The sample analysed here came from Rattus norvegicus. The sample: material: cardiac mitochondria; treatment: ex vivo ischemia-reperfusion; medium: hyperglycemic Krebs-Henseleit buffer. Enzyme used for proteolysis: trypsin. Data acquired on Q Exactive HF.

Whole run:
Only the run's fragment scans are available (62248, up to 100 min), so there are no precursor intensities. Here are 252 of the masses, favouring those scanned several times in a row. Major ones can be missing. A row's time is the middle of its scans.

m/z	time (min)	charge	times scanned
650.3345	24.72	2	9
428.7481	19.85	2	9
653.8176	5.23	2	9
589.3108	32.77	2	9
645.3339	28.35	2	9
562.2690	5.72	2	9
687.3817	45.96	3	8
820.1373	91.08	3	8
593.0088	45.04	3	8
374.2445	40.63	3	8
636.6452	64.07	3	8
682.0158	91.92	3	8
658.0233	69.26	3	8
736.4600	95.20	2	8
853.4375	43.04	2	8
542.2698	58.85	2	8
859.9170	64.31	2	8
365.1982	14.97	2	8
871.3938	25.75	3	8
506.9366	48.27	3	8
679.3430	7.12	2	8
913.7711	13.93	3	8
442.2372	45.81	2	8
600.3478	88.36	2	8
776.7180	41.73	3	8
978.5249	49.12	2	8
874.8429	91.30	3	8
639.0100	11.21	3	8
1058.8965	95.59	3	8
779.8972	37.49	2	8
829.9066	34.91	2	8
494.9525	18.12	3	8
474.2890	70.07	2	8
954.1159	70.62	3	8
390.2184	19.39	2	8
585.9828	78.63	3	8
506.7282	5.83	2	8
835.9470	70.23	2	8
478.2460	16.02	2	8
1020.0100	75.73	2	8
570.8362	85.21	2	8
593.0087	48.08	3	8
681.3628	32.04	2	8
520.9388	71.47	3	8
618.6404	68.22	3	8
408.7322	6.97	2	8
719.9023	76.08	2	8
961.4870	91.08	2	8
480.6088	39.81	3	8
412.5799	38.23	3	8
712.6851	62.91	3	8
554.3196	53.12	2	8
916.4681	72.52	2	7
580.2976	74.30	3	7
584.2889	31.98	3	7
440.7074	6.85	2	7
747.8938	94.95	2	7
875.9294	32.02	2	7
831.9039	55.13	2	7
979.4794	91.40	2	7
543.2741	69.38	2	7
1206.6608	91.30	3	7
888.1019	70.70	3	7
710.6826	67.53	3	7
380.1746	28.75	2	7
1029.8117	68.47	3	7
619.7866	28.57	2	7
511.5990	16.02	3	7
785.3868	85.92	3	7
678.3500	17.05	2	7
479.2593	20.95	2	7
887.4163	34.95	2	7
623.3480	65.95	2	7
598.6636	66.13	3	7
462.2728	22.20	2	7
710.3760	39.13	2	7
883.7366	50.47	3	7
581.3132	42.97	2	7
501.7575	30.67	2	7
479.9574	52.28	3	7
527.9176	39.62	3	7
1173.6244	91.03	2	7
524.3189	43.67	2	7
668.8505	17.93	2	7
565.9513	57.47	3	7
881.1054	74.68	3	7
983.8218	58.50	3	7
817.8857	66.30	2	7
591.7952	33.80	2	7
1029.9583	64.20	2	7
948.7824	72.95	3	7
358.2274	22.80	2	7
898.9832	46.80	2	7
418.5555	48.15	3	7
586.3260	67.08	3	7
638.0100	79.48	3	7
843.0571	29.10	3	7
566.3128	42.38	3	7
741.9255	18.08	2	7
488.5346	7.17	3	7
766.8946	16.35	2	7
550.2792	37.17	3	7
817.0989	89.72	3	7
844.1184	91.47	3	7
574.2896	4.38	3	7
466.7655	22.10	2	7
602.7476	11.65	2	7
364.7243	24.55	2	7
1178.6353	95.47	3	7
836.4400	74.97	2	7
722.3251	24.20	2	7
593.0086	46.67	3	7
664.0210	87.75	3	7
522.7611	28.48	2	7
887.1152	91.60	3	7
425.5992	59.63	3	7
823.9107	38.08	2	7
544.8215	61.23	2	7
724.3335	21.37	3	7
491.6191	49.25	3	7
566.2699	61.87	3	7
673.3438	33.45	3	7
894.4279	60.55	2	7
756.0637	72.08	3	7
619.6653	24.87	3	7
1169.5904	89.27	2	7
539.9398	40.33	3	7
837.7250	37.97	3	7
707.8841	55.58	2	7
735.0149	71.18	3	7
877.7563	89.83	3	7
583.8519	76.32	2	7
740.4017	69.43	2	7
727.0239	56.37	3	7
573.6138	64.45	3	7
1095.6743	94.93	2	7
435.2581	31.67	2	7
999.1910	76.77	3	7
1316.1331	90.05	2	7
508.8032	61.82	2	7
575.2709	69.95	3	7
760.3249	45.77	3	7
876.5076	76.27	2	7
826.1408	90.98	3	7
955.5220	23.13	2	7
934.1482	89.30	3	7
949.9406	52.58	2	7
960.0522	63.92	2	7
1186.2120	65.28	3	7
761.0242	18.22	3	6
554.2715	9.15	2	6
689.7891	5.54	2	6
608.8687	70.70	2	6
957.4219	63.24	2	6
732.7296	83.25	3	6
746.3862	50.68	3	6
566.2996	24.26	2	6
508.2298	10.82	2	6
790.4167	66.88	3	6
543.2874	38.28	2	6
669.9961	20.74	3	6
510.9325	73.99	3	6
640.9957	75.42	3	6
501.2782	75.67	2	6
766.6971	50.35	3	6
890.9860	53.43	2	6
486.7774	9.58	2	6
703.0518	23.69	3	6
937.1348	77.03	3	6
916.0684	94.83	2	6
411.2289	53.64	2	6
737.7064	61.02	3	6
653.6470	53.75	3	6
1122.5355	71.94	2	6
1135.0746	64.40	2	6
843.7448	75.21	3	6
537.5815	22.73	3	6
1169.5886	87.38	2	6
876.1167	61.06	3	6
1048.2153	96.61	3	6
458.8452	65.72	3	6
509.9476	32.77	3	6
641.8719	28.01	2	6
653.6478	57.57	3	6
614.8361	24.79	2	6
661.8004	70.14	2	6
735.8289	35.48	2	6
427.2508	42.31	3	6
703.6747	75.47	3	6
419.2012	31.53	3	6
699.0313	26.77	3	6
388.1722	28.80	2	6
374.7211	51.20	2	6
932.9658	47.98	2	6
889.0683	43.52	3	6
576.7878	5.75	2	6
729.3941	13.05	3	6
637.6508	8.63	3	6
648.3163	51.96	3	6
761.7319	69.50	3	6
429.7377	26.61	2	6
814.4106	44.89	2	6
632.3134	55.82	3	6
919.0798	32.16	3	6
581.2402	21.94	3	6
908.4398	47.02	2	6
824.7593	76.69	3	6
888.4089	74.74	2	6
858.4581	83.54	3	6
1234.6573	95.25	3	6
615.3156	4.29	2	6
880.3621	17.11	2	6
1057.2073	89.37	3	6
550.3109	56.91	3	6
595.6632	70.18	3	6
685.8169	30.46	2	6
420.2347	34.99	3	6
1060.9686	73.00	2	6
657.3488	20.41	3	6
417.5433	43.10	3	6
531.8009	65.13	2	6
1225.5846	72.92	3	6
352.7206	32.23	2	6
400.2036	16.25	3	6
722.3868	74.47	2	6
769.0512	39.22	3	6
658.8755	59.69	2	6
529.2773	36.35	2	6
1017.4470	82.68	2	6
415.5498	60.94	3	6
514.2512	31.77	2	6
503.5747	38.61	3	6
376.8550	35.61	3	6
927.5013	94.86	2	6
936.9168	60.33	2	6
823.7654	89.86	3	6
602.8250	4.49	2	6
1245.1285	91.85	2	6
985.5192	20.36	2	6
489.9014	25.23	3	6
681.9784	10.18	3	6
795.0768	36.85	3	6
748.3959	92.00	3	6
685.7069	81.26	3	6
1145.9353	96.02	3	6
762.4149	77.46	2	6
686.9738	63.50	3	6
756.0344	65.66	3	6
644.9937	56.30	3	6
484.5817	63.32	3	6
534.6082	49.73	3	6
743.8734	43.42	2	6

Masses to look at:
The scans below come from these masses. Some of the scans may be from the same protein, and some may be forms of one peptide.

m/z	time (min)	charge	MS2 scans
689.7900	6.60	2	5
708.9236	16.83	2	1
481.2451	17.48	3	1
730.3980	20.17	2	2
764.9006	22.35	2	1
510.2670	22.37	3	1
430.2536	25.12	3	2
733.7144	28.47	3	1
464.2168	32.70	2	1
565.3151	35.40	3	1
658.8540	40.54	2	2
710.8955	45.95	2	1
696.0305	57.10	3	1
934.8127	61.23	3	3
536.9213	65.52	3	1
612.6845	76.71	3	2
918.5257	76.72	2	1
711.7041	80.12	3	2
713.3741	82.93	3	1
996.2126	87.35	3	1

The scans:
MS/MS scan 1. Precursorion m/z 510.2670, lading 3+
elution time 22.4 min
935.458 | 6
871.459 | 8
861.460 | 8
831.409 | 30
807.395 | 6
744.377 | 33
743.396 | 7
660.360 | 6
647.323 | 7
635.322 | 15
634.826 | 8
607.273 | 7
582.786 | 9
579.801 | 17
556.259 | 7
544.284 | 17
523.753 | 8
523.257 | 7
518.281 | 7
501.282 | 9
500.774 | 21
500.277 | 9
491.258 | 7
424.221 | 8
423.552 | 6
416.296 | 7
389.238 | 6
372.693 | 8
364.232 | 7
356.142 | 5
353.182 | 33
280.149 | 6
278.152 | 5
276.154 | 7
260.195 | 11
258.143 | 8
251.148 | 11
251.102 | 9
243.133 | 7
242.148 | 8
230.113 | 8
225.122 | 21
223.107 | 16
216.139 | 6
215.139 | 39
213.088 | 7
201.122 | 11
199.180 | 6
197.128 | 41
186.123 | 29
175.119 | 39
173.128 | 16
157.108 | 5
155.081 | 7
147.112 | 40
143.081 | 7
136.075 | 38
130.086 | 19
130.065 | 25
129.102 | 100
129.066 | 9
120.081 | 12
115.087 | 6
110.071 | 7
Interpretation: ELQAAGKSPEELEK (confidence 99%)
Protein: Glucose-6-phosphate isomerase (Gpi, Q6P6V0)
Identified fragments: 129.102 y1-H2O | 147.112 y1 | 215.139 a2 | 353.182 b3-H2O | 744.377 y6 | 831.409 y7 | 225.122 b2-H2O | 130.086 y1-NH3 | 579.801 y11^2 | 544.284 y10^2 | 635.322 y12-NH3^2 | 258.143 y2-H2O | 634.826 y12-H2O^2 | 372.693 y6^2 | 424.221 b4-H2O | 276.154 y2 | 243.133 b2 | 647.323 y5 | 518.281 y4 | 389.238 y3 | 356.142 internal-PEE

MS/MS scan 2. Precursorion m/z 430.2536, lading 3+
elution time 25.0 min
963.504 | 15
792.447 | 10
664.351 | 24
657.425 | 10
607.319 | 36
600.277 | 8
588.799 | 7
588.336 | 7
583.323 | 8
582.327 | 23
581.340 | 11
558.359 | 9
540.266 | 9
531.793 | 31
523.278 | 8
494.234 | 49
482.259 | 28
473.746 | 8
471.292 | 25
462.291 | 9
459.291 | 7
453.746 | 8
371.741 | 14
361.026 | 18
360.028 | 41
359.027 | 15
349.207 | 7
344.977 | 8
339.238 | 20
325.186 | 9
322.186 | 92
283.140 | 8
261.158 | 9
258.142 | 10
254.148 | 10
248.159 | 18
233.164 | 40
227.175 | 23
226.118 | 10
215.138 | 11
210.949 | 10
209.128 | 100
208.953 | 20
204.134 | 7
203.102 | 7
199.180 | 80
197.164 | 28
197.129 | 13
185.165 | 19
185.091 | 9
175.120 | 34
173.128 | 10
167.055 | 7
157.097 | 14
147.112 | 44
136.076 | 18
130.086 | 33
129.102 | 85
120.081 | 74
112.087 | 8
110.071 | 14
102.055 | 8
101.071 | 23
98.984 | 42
Interpretation: LLVGNKSDLTTK (confidence 99%)
Protein: Ras-related protein Rab-1B (Rab1b, P10536)
Identified fragments: 129.102 y1-H2O | 199.180 a2 | 147.112 y1 | 130.086 y1-NH3 | 531.793 y10^2 | 482.259 y9^2 | 664.351 y6 | 227.175 b2 | 248.159 y2 | 963.504 y9 | 792.447 y7 | 462.291 y4 | 473.746 y9-NH3^2 | 453.746 y8^2 | 523.278 y10-NH3^2 | 349.207 y3 | 588.336 y11^2

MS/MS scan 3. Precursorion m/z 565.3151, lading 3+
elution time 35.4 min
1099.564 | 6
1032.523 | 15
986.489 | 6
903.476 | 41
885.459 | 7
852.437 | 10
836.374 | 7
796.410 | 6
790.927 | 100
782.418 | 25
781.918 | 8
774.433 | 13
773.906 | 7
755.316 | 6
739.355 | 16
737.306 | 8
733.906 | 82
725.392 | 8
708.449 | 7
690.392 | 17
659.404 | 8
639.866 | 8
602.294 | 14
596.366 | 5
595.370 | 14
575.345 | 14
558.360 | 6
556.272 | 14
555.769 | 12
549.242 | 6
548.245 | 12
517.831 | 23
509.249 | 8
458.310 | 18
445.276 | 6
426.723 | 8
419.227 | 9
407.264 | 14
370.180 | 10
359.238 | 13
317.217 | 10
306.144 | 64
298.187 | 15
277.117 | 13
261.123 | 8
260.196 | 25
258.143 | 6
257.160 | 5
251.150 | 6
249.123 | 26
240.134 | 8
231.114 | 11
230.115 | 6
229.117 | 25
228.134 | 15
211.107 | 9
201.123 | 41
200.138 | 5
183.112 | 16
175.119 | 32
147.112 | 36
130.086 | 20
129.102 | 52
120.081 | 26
Interpretation: INSTEDRAVLHVALR (confidence 99%)
Protein: Glucose-6-phosphate isomerase (Gpi, Q6P6V0)
Identified fragments: 790.927 y14^2 | 733.906 y13^2 | 175.119 y1 | 782.418 y14-NH3^2 | 517.831 y9^2 | 458.310 y4 | 690.392 y12^2 | 228.134 b2 | 298.187 y5^2 | 595.370 y5 | 575.345 y10^2 | 359.238 y3 | 211.107 b2-NH3 | 781.918 y14-H2O^2 | 725.392 y13-NH3^2 | 639.866 y11^2 | 708.449 y6 | 1099.564 b10 | 986.489 b9 | 200.138 a2
Probably mixed in: EFLHC[Nethylmaleimide]VQK [z=2] - 147.112 y1 | 277.117 b2 | 602.294 y4 | 739.355 y5 | 755.316 b5 | 852.437 y6

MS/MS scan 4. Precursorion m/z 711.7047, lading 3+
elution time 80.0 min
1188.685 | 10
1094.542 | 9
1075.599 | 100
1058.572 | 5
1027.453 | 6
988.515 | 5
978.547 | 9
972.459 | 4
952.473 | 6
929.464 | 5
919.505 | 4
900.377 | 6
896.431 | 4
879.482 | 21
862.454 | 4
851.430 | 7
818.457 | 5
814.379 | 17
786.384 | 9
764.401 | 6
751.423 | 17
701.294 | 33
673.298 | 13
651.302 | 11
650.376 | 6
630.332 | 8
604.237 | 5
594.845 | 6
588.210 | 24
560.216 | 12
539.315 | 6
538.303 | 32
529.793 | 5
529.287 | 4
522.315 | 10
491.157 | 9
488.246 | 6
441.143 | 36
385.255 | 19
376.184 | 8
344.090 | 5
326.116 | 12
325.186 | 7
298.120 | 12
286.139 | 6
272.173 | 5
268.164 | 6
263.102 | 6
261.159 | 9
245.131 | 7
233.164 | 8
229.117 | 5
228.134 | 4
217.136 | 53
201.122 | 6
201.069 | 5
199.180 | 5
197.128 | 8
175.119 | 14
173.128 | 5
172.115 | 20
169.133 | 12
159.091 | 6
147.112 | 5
Interpretation: MIPC[Nethylmaleimide]DFLIPVQTQHPIR (confidence 99%)
Protein: Glucose-6-phosphate isomerase (Gpi, Q6P6V0)
Identified fragments: 1075.599 y9 | 217.136 a2 | 441.143 internal-PC[Nethylmaleimide]D | 701.294 internal-PC[Nethylmaleimide]DFL | 538.303 y9^2 | 588.210 internal-PC[Nethylmaleimide]DF | 879.482 y7 | 385.255 y3 | 814.379 internal-PC[Nethylmaleimide]DFLI | 751.423 y6 | 175.119 y1 | 298.120 internal-PC[Nethylmaleimide]-CO | 169.133 internal-PV-CO | 326.116 internal-PC[Nethylmaleimide] | 1188.685 y10 | 522.315 y4 | 491.157 internal-C[Nethylmaleimide]DF | 978.547 y8 | 261.159 internal-FL | 197.128 internal-PV | 630.332 y15^3 | 376.184 internal-DFL | 233.164 internal-FL-CO | 245.131 b2 | 325.186 internal-PVQ | 263.102 internal-DF | 594.845 y10^2 | 650.376 y5 | 1058.572 y9-NH3 | 529.793 y9-NH3^2 | 344.090 internal-C[Nethylmaleimide]D | 228.134 internal-VQ | 862.454 y7-NH3
Probably mixed in: VSVVEPGNFIAATSLYSPER [z=3] - 488.246 y4 | 851.430 y7 | 952.473 y8 | 1094.542 y10

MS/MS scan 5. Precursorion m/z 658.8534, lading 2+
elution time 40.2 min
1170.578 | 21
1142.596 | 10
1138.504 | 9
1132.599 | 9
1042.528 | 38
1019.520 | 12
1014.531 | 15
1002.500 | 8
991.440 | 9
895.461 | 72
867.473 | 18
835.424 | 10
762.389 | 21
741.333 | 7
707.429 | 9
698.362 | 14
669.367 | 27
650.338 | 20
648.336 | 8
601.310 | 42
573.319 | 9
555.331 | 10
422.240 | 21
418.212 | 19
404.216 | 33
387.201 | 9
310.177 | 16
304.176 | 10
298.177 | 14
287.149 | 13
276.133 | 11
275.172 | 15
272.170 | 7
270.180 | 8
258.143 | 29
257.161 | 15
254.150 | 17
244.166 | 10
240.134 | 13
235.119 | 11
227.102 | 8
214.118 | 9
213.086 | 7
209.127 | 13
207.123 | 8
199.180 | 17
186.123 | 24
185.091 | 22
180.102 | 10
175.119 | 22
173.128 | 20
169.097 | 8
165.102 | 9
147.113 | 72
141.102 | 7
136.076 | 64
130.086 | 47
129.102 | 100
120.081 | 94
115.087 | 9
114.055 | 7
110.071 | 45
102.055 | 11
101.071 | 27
Interpretation: [Acetyl]-AALTRNPEFQK (confidence 99%)
Protein: Glucose-6-phosphate isomerase (Gpi, Q6P6V0)
Identified fragments: 129.102 y1-H2O | 120.081 immonium F | 147.113 y1 | 895.461 b8 | 130.086 y1-NH3 | 1042.528 b9 | 258.143 y2-NH3 | 669.367 b6 | 101.071 immonium Q | 185.091 b2 | 762.389 y6 | 422.240 y3 | 1170.578 b10 | 650.338 prec-NH3^2 | 867.473 a8 | 1014.531 a9 | 257.161 y2-H2O | 275.172 y2 | 298.177 b3 | 1019.520 y8 | 102.055 immonium E | 276.133 internal-FQ | 555.331 b5 | 1142.596 a10 | 1132.599 y9 | 648.336 y5 | 227.102 internal-PE | 1002.500 y8-NH3 | 270.180 a3 | 114.055 b1

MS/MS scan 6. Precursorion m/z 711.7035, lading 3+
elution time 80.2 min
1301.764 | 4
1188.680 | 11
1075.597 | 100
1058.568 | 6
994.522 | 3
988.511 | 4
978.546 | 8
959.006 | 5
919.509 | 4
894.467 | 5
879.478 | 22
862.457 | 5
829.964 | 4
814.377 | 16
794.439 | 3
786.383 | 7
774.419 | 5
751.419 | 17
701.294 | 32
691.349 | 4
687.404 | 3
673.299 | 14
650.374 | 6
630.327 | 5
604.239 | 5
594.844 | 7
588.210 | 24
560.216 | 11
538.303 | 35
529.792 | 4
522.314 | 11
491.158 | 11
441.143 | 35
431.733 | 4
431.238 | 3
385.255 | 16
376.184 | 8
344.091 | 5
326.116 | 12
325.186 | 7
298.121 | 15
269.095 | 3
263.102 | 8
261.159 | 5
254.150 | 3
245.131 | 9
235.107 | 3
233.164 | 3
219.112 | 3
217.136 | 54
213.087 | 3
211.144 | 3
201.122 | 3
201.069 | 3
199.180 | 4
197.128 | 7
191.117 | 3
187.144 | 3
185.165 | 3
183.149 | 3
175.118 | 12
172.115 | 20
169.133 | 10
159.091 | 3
Same precursor as scan 4 and at about the same time. The peaks in common include that scan's y6, y7, y8, y9, y9^2, y10, y10^2 and y15^3.
Interpretation: MIPC[Nethylmaleimide]DFLIPVQTQHPIR (confidence 99%)
Protein: Glucose-6-phosphate isomerase (Gpi, Q6P6V0)
Identified fragments: 1075.597 y9 | 217.136 a2 | 538.303 y9^2 | 441.143 internal-PC[Nethylmaleimide]D | 701.294 internal-PC[Nethylmaleimide]DFL | 588.210 internal-PC[Nethylmaleimide]DF | 879.478 y7 | 751.419 y6 | 385.255 y3 | 814.377 internal-PC[Nethylmaleimide]DFLI | 298.121 internal-PC[Nethylmaleimide]-CO | 175.118 y1 | 326.116 internal-PC[Nethylmaleimide] | 522.314 y4 | 491.158 internal-C[Nethylmaleimide]DF | 1188.680 y10 | 169.133 internal-PV-CO | 245.131 b2 | 376.184 internal-DFL | 263.102 internal-DF | 978.546 y8 | 594.844 y10^2 | 325.186 internal-PVQ | 197.128 internal-PV | 650.374 y5 | 1058.568 y9-NH3 | 630.327 y15^3 | 604.239 internal-C[Nethylmaleimide]DFL | 261.159 internal-FL | 862.457 y7-NH3 | 344.091 internal-C[Nethylmaleimide]D | 691.349 internal-PVQTQH | 431.733 y7-NH3^2 | 529.792 y9-NH3^2 | 1301.764 y11 | 233.164 internal-FL-CO | 183.149 internal-IP-CO | 431.238 y7-H2O^2 | 235.107 internal-DF-CO | 211.144 internal-IP

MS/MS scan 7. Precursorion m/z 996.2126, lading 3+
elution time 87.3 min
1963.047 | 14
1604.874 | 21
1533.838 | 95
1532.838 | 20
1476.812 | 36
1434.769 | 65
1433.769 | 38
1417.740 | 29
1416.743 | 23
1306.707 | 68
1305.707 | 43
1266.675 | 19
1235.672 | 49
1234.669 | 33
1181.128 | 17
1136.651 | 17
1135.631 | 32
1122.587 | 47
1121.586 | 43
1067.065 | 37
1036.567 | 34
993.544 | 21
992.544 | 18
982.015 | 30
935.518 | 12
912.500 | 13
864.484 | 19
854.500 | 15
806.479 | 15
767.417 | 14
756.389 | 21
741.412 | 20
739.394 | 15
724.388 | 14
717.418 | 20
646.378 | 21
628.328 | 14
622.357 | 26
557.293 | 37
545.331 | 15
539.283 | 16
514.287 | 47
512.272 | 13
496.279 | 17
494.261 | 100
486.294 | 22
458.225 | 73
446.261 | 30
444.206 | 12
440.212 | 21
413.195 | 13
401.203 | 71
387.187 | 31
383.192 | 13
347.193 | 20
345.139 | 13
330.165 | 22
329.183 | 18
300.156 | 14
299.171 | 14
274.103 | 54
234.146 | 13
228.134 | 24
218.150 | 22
Interpretation: AITDIINIGIGGSDLGPLMVTEALKPYSK (confidence 98%)
Protein: Glucose-6-phosphate isomerase (Gpi, Q6P6V0)
Identified fragments: 494.261 y4 | 1533.838 y14 | 401.203 b4 | 514.287 b5 | 1067.065 y21^2 | 1476.812 y13 | 1036.567 y9 | 1135.631 y10 | 982.015 y19^2 | 622.357 y5 | 228.134 internal-GIG | 330.165 internal-ITD | 486.294 a5 | 741.412 b7 | 1266.675 y11 | 496.279 b5-H2O | 806.479 y7 | 854.500 b8 | 724.388 b7-NH3 | 767.417 y14^2 | 234.146 y2 | 383.192 b4-H2O | 935.518 y8
Probably mixed in: SGELAVQALEQFATVVEAK [z=2] - 218.150 y2 | 274.103 b3 | 347.193 y3 | 387.187 b4 | 446.261 y4 | 458.225 b5 | 545.331 y5 | 557.293 b6 | 646.378 y6 | 717.418 y7 | 756.389 b8 | 864.484 y8 | 992.544 y9 | 1121.586 y10 | 1234.669 y11 | 1305.707 y12 | 1433.769 y13 | 1532.838 y14

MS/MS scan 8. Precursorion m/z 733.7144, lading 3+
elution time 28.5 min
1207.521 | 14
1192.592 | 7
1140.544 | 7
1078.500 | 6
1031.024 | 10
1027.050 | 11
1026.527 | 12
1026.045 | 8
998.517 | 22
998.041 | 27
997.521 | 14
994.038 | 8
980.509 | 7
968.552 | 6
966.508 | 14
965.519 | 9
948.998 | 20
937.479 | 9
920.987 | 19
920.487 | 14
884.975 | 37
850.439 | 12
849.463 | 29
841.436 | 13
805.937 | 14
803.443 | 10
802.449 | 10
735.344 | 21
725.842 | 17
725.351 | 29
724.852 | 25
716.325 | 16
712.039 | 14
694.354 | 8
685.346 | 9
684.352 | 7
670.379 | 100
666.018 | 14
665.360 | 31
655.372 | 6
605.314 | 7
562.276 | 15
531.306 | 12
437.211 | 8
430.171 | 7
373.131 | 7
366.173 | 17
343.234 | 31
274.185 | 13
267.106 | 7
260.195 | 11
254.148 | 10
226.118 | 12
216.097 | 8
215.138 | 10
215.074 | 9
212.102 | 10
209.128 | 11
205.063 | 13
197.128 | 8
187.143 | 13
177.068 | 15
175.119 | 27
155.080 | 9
Interpretation: M[Oxidation]GPGAASGGERPNLKIDSTPVK with an M+1 precursor (confidence 90%)
Protein: Ras-related protein Rab-1B (Rab1b, P10536)
Identified fragments: 884.975 y17^2 | 343.234 y3 | 849.463 y16^2 | 948.998 y19^2 | 920.987 y18^2 M+1 | 366.173 b5-CH4SO | 177.068 a2 | 920.487 y18^2 | 997.521 y20^2 | 712.039 prec-CH4SO^3 | 805.937 y15^2 | 205.063 b2 | 1026.527 b21^2 | 531.306 y5 | 226.118 internal-PGA | 212.102 internal-GPG | 437.211 b6-CH4SO | 1026.045 y21^2 | 216.097 internal-ASG | 430.171 b5

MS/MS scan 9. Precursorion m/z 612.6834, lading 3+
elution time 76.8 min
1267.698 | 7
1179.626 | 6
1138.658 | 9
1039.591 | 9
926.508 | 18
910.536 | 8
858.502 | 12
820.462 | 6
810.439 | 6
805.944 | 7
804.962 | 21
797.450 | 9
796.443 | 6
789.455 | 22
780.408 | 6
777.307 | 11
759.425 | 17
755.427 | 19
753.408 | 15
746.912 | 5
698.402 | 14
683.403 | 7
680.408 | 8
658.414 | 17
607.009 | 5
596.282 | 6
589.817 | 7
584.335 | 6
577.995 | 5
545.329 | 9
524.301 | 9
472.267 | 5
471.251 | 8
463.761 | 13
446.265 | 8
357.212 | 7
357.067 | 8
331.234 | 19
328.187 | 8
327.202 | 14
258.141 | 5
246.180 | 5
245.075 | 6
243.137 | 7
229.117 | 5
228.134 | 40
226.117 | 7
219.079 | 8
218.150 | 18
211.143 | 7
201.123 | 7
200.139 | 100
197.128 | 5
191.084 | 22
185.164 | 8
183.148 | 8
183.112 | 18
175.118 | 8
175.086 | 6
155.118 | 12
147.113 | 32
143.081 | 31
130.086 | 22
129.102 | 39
Interpretation: NLVNKEVLHMLVDLAK (confidence 99%)
Protein: Glucose-6-phosphate isomerase (Gpi, Q6P6V0)
Identified fragments: 200.139 a2 | 228.134 b2 | 129.102 y1-H2O | 147.113 y1 | 789.455 y7 | 130.086 y1-NH3 | 804.962 y14^2 | 755.427 y13^2 | 331.234 y3 | 926.508 y8 | 218.150 y2 | 658.414 y6 | 753.408 b13^2 | 327.202 b3 | 698.402 y12^2 | 463.761 y8^2 | 1039.591 y9 | 524.301 b9^2 | 545.329 y5 | 797.450 b7 | 1138.658 y10 | 446.265 y4 | 910.536 b8 | 328.187 internal-LVD | 357.212 internal-KEV | 201.123 y2-NH3 | 589.817 b10^2 | 1267.698 y11 | 796.443 y14-NH3^2 | 746.912 y13-NH3^2 | 229.117 internal-EV | 607.009 prec-NH3^3

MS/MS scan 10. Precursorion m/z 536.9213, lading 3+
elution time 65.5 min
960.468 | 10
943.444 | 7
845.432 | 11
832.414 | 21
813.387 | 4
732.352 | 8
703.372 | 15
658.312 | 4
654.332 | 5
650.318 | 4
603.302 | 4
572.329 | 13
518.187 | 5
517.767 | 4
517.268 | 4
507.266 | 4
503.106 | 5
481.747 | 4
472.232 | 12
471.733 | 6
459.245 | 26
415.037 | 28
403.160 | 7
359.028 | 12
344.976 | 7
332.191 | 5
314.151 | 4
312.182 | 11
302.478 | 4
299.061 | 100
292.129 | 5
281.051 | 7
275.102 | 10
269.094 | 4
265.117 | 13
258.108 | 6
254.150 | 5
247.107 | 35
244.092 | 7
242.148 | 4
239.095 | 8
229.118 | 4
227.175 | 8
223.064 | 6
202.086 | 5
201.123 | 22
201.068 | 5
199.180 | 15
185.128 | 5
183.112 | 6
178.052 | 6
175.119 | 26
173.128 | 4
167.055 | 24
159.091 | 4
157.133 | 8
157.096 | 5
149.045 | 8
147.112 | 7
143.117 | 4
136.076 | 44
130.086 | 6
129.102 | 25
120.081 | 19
Interpretation: EYQDIQEMIFHR (confidence 99%)
Protein: Amine oxidase [copper-containing] 3 (Aoc3, O08590)
Identified fragments: 136.076 immonium Y | 175.119 y1 | 459.245 y3 | 832.414 y6 | 120.081 immonium F | 703.372 y5 | 572.329 y4 | 265.117 a2 | 472.232 y7-NH3^2 | 312.182 y2 | 960.468 y7 | 275.102 b2-H2O | 943.444 y7-NH3 | 403.160 b3-H2O | 471.733 y7-H2O^2 | 518.187 b4-H2O | 650.318 y10-NH3^2

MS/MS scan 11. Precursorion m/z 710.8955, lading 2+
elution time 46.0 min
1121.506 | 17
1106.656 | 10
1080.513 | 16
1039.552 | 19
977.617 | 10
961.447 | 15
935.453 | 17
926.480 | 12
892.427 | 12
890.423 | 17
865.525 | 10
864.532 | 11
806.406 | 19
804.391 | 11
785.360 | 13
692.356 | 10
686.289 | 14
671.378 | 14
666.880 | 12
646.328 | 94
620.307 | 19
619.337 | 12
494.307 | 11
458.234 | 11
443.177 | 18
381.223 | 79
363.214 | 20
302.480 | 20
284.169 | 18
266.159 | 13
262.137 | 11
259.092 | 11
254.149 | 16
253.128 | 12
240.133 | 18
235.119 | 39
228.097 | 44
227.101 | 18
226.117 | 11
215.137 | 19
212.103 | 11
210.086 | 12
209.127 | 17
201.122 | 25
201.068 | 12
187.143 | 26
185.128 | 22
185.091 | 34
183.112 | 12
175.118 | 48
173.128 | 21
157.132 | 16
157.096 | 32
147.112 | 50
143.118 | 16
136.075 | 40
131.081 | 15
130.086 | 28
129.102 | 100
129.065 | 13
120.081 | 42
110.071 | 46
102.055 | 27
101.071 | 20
Interpretation: SPEELEKLLPHK with an M+1 precursor (confidence 99%)
Protein: Glucose-6-phosphate isomerase (Gpi, Q6P6V0)
Identified fragments: 129.102 y1-H2O | 381.223 y3 | 147.112 y1 | 110.071 immonium H | 185.091 b2 | 157.096 a2 | 130.086 y1-NH3 | 102.055 immonium E | 363.214 y3-H2O | 1039.552 b9 | 443.177 b4 | 284.169 y2 | 266.159 y2-H2O | 666.880 y11^2 | 926.480 b8 | 494.307 y4 | 864.532 y7 | 977.617 y8 | 1106.656 y9

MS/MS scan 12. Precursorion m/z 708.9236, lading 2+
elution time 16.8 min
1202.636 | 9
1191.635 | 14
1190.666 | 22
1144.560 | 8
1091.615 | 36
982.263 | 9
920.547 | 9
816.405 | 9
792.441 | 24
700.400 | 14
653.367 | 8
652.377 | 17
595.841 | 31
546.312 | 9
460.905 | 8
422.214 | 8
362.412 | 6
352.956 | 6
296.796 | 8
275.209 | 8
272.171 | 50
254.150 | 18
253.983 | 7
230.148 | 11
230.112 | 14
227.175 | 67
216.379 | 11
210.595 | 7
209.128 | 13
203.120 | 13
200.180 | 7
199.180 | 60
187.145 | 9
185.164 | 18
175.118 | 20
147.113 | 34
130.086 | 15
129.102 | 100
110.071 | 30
Compared with scan 2, the neutral mass is about 128.09 Da heavier. Shared peaks include scan 2's b2 and y1. Moved by the same mass, divided by the ion's charge: scan 2's y6 to 792.441 (y7 here), y7 to 920.547 (y8 here), y9 to 1091.615 (y10 here), y9^2 to 546.312 (y10^2 here), y10^2 to 595.841 (y11^2 here).
Interpretation: LLVGNKSDLTTKK (confidence 99%)
Protein: Ras-related protein Rab-1B (Rab1b, P10536)
Identified fragments: 129.102 y1-H2O | 227.175 b2 | 199.180 a2 | 1091.615 y10 | 147.113 y1 | 595.841 y11^2 | 792.441 y7 | 1190.666 y11 | 652.377 y12^2 | 130.086 y1-NH3 | 700.400 prec-NH3^2 | 230.148 internal-TK | 546.312 y10^2 | 920.547 y8 | 275.209 y2

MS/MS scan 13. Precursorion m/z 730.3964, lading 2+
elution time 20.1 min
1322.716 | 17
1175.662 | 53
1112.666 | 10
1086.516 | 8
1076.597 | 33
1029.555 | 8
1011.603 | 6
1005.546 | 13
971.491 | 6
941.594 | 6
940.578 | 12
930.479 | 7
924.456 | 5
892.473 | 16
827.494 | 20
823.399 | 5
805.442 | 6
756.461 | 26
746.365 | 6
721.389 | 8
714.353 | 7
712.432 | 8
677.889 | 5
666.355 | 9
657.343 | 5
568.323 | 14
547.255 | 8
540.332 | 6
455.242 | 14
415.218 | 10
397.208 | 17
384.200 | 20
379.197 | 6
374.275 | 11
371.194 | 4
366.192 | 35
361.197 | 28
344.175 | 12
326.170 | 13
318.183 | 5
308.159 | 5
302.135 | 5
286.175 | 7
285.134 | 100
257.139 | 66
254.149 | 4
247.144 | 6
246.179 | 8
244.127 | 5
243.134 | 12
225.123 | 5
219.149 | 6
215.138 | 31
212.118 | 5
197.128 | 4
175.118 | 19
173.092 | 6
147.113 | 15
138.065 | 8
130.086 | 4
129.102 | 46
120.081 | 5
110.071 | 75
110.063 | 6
Interpretation: HFVALSTNTDKVK (confidence 99%)
Protein: Glucose-6-phosphate isomerase (Gpi, Q6P6V0)
Identified fragments: 285.134 b2 | 110.071 immonium H | 257.139 a2 | 1175.662 y11 | 129.102 y1-H2O | 366.192 b3-H2O | 1076.597 y10 | 384.200 b3 | 1322.716 y12 | 892.473 y8 | 147.113 y1 | 568.323 b5 | 455.242 b4 | 1005.546 y9 | 374.275 y3 | 721.389 prec-H2O^2 | 246.179 y2 | 1086.516 b10 | 540.332 a5 | 247.144 internal-FV | 219.149 internal-FV-CO | 971.491 b9 | 805.442 y7 | 120.081 immonium F | 244.127 internal-DK | 318.183 internal-FVA | 657.343 b12^2 | 130.086 y1-NH3

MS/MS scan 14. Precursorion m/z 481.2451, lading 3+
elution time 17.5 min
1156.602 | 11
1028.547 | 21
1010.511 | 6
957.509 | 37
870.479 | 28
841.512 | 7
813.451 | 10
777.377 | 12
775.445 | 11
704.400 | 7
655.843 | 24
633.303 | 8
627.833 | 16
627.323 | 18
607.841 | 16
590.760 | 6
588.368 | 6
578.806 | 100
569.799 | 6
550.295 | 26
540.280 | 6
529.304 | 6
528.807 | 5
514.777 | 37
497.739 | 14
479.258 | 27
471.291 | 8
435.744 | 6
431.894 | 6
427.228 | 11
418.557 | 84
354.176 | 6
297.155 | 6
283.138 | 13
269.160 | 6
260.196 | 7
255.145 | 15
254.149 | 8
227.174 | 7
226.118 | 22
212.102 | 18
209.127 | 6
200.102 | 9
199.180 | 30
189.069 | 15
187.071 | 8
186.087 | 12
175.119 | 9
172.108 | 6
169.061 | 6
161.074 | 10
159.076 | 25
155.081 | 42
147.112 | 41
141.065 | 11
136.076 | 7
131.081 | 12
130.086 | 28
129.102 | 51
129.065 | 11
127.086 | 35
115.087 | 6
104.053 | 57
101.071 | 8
Interpretation: MGPGAASGGERPNLK (confidence 99%)
Protein: Ras-related protein Rab-1B (Rab1b, P10536)
Identified fragments: 578.806 y12^2 | 418.557 y13^3 | 104.053 immonium M | 129.102 y1-H2O | 155.081 internal-GP | 147.112 y1 | 957.509 y9 | 514.777 y10^2 | 127.086 internal-GP-CO | 130.086 y1-NH3 | 870.479 y8 | 479.258 y9^2 | 550.295 y11^2 | 159.076 internal-AS | 655.843 y14^2 | 226.118 internal-PGA | 1028.547 y10 | 212.102 internal-PN | 189.069 b2 | 283.138 internal-GPGA | 131.081 internal-AS-CO | 1156.602 y12 | 427.228 y8-NH3^2 | 129.065 internal-GA | 141.065 internal-AS-H2O | 813.451 y7 | 161.074 a2 | 200.102 internal-GAA | 101.071 internal-GA-CO | 471.291 y4 | 187.071 internal-GE | 260.196 y2 | 297.155 internal-PGAA | 435.744 y8^2 | 169.061 internal-GE-H2O | 569.799 y12-H2O^2

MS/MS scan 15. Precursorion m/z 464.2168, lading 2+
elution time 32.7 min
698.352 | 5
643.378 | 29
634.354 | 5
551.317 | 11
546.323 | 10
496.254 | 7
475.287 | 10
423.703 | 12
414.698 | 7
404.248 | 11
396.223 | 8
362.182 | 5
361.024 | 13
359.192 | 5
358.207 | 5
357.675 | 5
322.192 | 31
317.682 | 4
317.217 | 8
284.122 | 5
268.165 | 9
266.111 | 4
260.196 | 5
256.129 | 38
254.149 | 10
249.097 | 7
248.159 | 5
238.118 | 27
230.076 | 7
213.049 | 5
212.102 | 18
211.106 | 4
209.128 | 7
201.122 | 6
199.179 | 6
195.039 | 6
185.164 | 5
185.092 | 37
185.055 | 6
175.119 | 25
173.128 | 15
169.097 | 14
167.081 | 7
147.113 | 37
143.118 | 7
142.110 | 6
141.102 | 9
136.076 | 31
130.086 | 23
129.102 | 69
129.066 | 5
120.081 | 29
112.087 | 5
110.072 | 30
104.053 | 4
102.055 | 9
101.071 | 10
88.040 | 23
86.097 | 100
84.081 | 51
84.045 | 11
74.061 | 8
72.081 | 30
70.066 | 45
Interpretation: DNM[Oxidation]FSGLK (confidence 99%)
Protein: Glucose-6-phosphate isomerase (Gpi, Q6P6V0)
Identified fragments: 86.097 immonium L/I | 129.102 y1-H2O | 84.081 immonium K-NH3 | 147.113 y1 | 120.081 immonium F | 130.086 y1-NH3 | 88.040 a1 | 404.248 y4 | 551.317 y5 | 317.217 y3 | 230.076 b2 | 634.354 y6-CH4SO | 698.352 y6 | 213.049 b2-NH3 | 260.196 y2 | 104.053 immonium M

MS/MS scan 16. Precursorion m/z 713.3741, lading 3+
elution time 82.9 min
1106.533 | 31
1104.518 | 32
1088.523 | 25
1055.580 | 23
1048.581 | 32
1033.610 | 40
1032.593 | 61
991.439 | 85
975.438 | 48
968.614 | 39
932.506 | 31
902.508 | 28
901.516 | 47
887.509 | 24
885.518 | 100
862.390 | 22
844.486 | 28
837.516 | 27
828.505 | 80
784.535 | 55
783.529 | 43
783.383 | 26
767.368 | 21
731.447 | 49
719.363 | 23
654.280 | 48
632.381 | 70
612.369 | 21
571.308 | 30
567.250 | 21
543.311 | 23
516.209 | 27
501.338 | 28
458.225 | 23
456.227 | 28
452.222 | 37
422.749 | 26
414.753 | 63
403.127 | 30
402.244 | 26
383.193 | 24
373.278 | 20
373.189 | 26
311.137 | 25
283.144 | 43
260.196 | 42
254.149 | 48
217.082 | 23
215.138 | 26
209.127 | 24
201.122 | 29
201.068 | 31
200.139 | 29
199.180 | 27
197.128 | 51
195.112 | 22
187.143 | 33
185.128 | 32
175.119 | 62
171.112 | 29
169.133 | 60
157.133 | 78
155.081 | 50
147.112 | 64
Interpretation: none found

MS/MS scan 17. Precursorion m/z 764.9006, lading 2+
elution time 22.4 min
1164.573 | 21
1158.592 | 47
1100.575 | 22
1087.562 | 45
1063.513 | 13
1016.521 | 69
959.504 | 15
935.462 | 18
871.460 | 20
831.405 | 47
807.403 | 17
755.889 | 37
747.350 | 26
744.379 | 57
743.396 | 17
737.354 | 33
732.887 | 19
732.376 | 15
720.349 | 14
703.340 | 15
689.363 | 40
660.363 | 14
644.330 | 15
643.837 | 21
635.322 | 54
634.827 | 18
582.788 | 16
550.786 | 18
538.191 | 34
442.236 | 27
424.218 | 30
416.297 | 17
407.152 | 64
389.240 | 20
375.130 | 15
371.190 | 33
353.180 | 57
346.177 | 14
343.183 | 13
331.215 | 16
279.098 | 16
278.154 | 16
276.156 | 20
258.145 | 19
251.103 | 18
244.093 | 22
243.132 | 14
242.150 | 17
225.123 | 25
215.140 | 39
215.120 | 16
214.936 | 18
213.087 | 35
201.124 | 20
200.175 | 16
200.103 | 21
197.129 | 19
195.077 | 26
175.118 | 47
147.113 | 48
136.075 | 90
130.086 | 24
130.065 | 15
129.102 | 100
The same neutral mass as scan 1, in a different charge state and at about the same time. Shared peaks include that scan's b2, y1, y2, y3, y6 and y7.
Interpretation: ELQAAGKSPEELEK (confidence 90%)
Protein: Glucose-6-phosphate isomerase (Gpi, Q6P6V0)
Identified fragments: 129.102 y1-H2O | 1016.521 y9 | 353.180 b3-H2O | 744.379 y6 | 635.322 y12-NH3^2 | 147.113 y1 | 1158.592 y11 | 831.405 y7 | 1087.562 y10 | 215.140 a2 | 755.889 prec-H2O^2 | 371.190 b3 | 424.218 b4-H2O | 442.236 b4 | 225.123 b2-H2O | 130.086 y1-NH3 | 643.837 y12^2 | 200.103 internal-QA | 389.240 y3 | 276.156 y2 | 258.145 y2-H2O | 634.827 y12-H2O^2 | 242.150 internal-LQ | 959.504 y8 | 243.132 b2
Probably mixed in: LSYTQQM[Oxidation]EDLKR [z=2] - 175.118 y1 | 201.124 b2 | 416.297 y3 | 660.363 y5 | 807.403 y6 | 935.462 y7 | 1063.513 y8 | 1164.573 y9

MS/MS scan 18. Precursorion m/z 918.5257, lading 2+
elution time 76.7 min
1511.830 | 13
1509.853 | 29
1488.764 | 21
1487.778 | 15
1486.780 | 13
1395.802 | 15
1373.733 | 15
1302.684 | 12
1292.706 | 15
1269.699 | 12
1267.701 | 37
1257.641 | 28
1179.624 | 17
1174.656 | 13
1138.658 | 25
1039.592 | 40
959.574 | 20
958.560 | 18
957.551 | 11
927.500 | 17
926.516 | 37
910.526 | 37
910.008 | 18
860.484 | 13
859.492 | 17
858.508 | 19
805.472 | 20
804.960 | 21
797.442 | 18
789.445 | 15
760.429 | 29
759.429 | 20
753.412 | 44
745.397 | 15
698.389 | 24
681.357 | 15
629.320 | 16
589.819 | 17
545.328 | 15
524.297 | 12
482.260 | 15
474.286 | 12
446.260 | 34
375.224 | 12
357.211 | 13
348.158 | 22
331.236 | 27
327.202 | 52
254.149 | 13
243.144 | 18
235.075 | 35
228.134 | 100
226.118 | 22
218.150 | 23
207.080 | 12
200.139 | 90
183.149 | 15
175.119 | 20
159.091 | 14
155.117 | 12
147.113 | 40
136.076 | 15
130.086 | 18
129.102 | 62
The same neutral mass as scan 9, in a different charge state and at about the same time. Shared peaks include that scan's y4, y5, y7, y8, y9, y10, y11 and y14^2.
Interpretation: NLVNKEVLHMLVDLAK (confidence 99%)
Protein: Glucose-6-phosphate isomerase (Gpi, Q6P6V0)
Identified fragments: 228.134 b2 | 200.139 a2 | 129.102 y1-H2O | 327.202 b3 | 753.412 b13^2 | 1039.592 y9 | 147.113 y1 | 910.526 b8 | 926.516 y8 | 1267.701 y11 | 446.260 y4 | 1509.853 y13 | 331.236 y3 | 1138.658 y10 | 698.389 b6 | 218.150 y2 | 804.960 y14^2 | 1488.764 b13-NH3 | 243.144 internal-NK | 910.008 prec-NH3^2 | 797.442 b7 | 130.086 y1-NH3 | 589.819 b10^2 | 681.357 b6-NH3 | 789.445 y7 | 1487.778 b13-H2O | 1395.802 y12 | 545.328 y5 | 357.211 internal-KEV | 524.297 b9^2

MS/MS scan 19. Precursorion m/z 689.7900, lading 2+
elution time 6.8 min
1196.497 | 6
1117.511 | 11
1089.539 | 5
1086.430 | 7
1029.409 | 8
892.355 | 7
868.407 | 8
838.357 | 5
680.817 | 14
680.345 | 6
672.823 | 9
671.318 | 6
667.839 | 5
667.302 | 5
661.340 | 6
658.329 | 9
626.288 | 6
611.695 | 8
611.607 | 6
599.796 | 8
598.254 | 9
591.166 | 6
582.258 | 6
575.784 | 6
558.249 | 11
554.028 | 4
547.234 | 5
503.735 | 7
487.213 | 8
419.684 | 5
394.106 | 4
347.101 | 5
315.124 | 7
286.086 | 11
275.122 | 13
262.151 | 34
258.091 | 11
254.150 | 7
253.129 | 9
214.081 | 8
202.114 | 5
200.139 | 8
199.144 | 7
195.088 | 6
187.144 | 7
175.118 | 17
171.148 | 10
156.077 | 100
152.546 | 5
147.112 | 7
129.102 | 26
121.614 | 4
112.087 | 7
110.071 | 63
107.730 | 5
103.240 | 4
Interpretation: unidentified

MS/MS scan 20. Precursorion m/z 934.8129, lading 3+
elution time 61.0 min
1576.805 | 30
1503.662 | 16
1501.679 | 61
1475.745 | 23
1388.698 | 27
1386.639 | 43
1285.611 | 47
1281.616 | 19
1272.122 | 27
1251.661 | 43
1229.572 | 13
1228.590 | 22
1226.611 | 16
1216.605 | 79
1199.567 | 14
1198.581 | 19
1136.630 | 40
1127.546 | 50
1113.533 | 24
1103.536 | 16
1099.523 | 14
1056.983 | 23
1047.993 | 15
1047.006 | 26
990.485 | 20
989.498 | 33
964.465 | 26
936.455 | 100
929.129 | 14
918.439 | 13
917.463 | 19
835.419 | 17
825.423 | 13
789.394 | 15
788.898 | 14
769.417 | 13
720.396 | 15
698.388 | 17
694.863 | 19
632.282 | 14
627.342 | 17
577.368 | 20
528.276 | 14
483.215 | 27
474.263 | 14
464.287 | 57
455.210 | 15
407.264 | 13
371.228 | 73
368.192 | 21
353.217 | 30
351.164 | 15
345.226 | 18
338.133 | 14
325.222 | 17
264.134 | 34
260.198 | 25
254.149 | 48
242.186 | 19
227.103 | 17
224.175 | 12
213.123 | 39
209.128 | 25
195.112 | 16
Interpretation: KIEPELDGSSAVTSHDSSTNGLIGFIK (confidence 99%)
Protein: Glucose-6-phosphate isomerase (Gpi, Q6P6V0)
Identified fragments: 1216.605 y24^2 | 371.228 b3 | 464.287 y4 | 1127.546 b11 | 1251.661 y12 | 1136.630 y11 | 989.498 y20^2 | 1576.805 y15 | 353.217 b3-H2O | 1388.698 y13 | 1272.122 b25^2 | 1047.006 y21^2 | 260.198 y2 | 1113.533 b22^2 | 1056.983 b21^2 | 1475.745 y14 | 577.368 y5 | 917.463 y18^2 | 242.186 b2 | 1198.581 b24^2 | 694.863 y13^2 | 227.103 internal-EP | 1226.611 b12 | 1103.536 y22^2 | 789.394 y15^2 M+1 | 1047.993 b21-H2O^2 | 455.210 internal-PELD | 788.898 y15^2 | 929.129 prec-NH3^3 | 825.423 b7 | 407.264 y3 | 224.175 b2-H2O

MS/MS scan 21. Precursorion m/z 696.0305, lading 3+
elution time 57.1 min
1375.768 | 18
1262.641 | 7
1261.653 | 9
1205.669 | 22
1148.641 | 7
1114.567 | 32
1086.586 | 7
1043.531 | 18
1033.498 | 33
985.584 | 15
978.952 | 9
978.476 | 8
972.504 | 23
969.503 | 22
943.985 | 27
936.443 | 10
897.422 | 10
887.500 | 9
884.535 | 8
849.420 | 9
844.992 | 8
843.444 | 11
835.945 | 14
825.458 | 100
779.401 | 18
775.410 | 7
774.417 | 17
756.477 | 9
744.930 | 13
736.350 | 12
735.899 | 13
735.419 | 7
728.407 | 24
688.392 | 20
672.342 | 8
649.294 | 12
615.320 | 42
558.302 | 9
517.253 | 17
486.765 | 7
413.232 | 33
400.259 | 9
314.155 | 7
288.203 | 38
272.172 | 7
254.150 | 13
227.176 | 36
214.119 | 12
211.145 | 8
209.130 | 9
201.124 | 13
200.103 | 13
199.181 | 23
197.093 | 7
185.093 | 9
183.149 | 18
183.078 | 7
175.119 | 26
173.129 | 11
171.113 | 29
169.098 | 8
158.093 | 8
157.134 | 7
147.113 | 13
Interpretation: KLLETEEEAAFPLGNATPR (confidence 99%)
Protein: Amine oxidase [copper-containing] 3 (Aoc3, O08590)
Identified fragments: 825.458 y8 | 615.320 y6 | 413.232 y8^2 | 1114.567 b10 | 175.119 y1 | 728.407 y7 | 972.504 b8 | 1043.531 b9 | 214.119 y4-NH3^2 | 843.444 b7 | 1261.653 b11 | 558.302 y5 | 158.093 y1-NH3 | 272.172 y2 | 486.765 y9^2
Probably mixed in: VNNASLIGLGYTQSLRPGVK [z=3] - 147.113 y1 | 400.259 y4 | 756.477 y7 | 884.535 y8 | 985.584 y9 | 1148.641 y10 | 1205.669 y11 | 1375.768 y13

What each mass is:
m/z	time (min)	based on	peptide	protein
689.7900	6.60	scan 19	unlabelled	-
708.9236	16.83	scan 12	LLVGNKSDLTTKK	Rab1b
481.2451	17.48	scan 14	MGPGAASGGERPNLK	Rab1b
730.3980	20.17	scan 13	HFVALSTNTDKVK	Gpi
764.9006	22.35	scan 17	ELQAAGKSPEELEK	Gpi
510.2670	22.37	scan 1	ELQAAGKSPEELEK	Gpi
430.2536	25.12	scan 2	LLVGNKSDLTTK	Rab1b
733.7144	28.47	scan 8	M[Oxidation]GPGAASGGERPNLKIDSTPVK with an M+1 precursor	Rab1b
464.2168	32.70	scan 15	DNM[Oxidation]FSGLK	Gpi
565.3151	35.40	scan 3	INSTEDRAVLHVALR	Gpi
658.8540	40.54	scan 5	[Acetyl]-AALTRNPEFQK	Gpi
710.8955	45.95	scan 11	SPEELEKLLPHK with an M+1 precursor	Gpi
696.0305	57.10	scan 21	KLLETEEEAAFPLGNATPR	Aoc3
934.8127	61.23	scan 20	KIEPELDGSSAVTSHDSSTNGLIGFIK	Gpi
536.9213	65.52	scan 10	EYQDIQEMIFHR	Aoc3
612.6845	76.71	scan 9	NLVNKEVLHMLVDLAK	Gpi
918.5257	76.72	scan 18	NLVNKEVLHMLVDLAK	Gpi
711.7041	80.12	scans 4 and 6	MIPC[Nethylmaleimide]DFLIPVQTQHPIR	Gpi
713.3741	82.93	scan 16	unlabelled	-
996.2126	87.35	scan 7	AITDIINIGIGGSDLGPLMVTEALKPYSK	Gpi

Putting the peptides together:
- Scans 1, 3, 4, 5, 6, 7, 9, 11, 13, 15, 17, 18 and 20: 10 peptides of Glucose-6-phosphate isomerase (Gpi, Q6P6V0). These scans cover residues 2-12, 58-73, 82-104, 148-176, 242-254, 401-417, 448-466 and 524-550 of its 558 residues.
- Scans 2, 8, 12 and 14: 4 peptides of Ras-related protein Rab-1B (Rab1b, P10536). These scans cover residues 117-129 and 173-194 of its 201 residues.
- Scans 10 and 21: 2 peptides of Amine oxidase [copper-containing] 3 (Aoc3, O08590). These scans cover residues 175-186 and 567-585 of its 763 residues.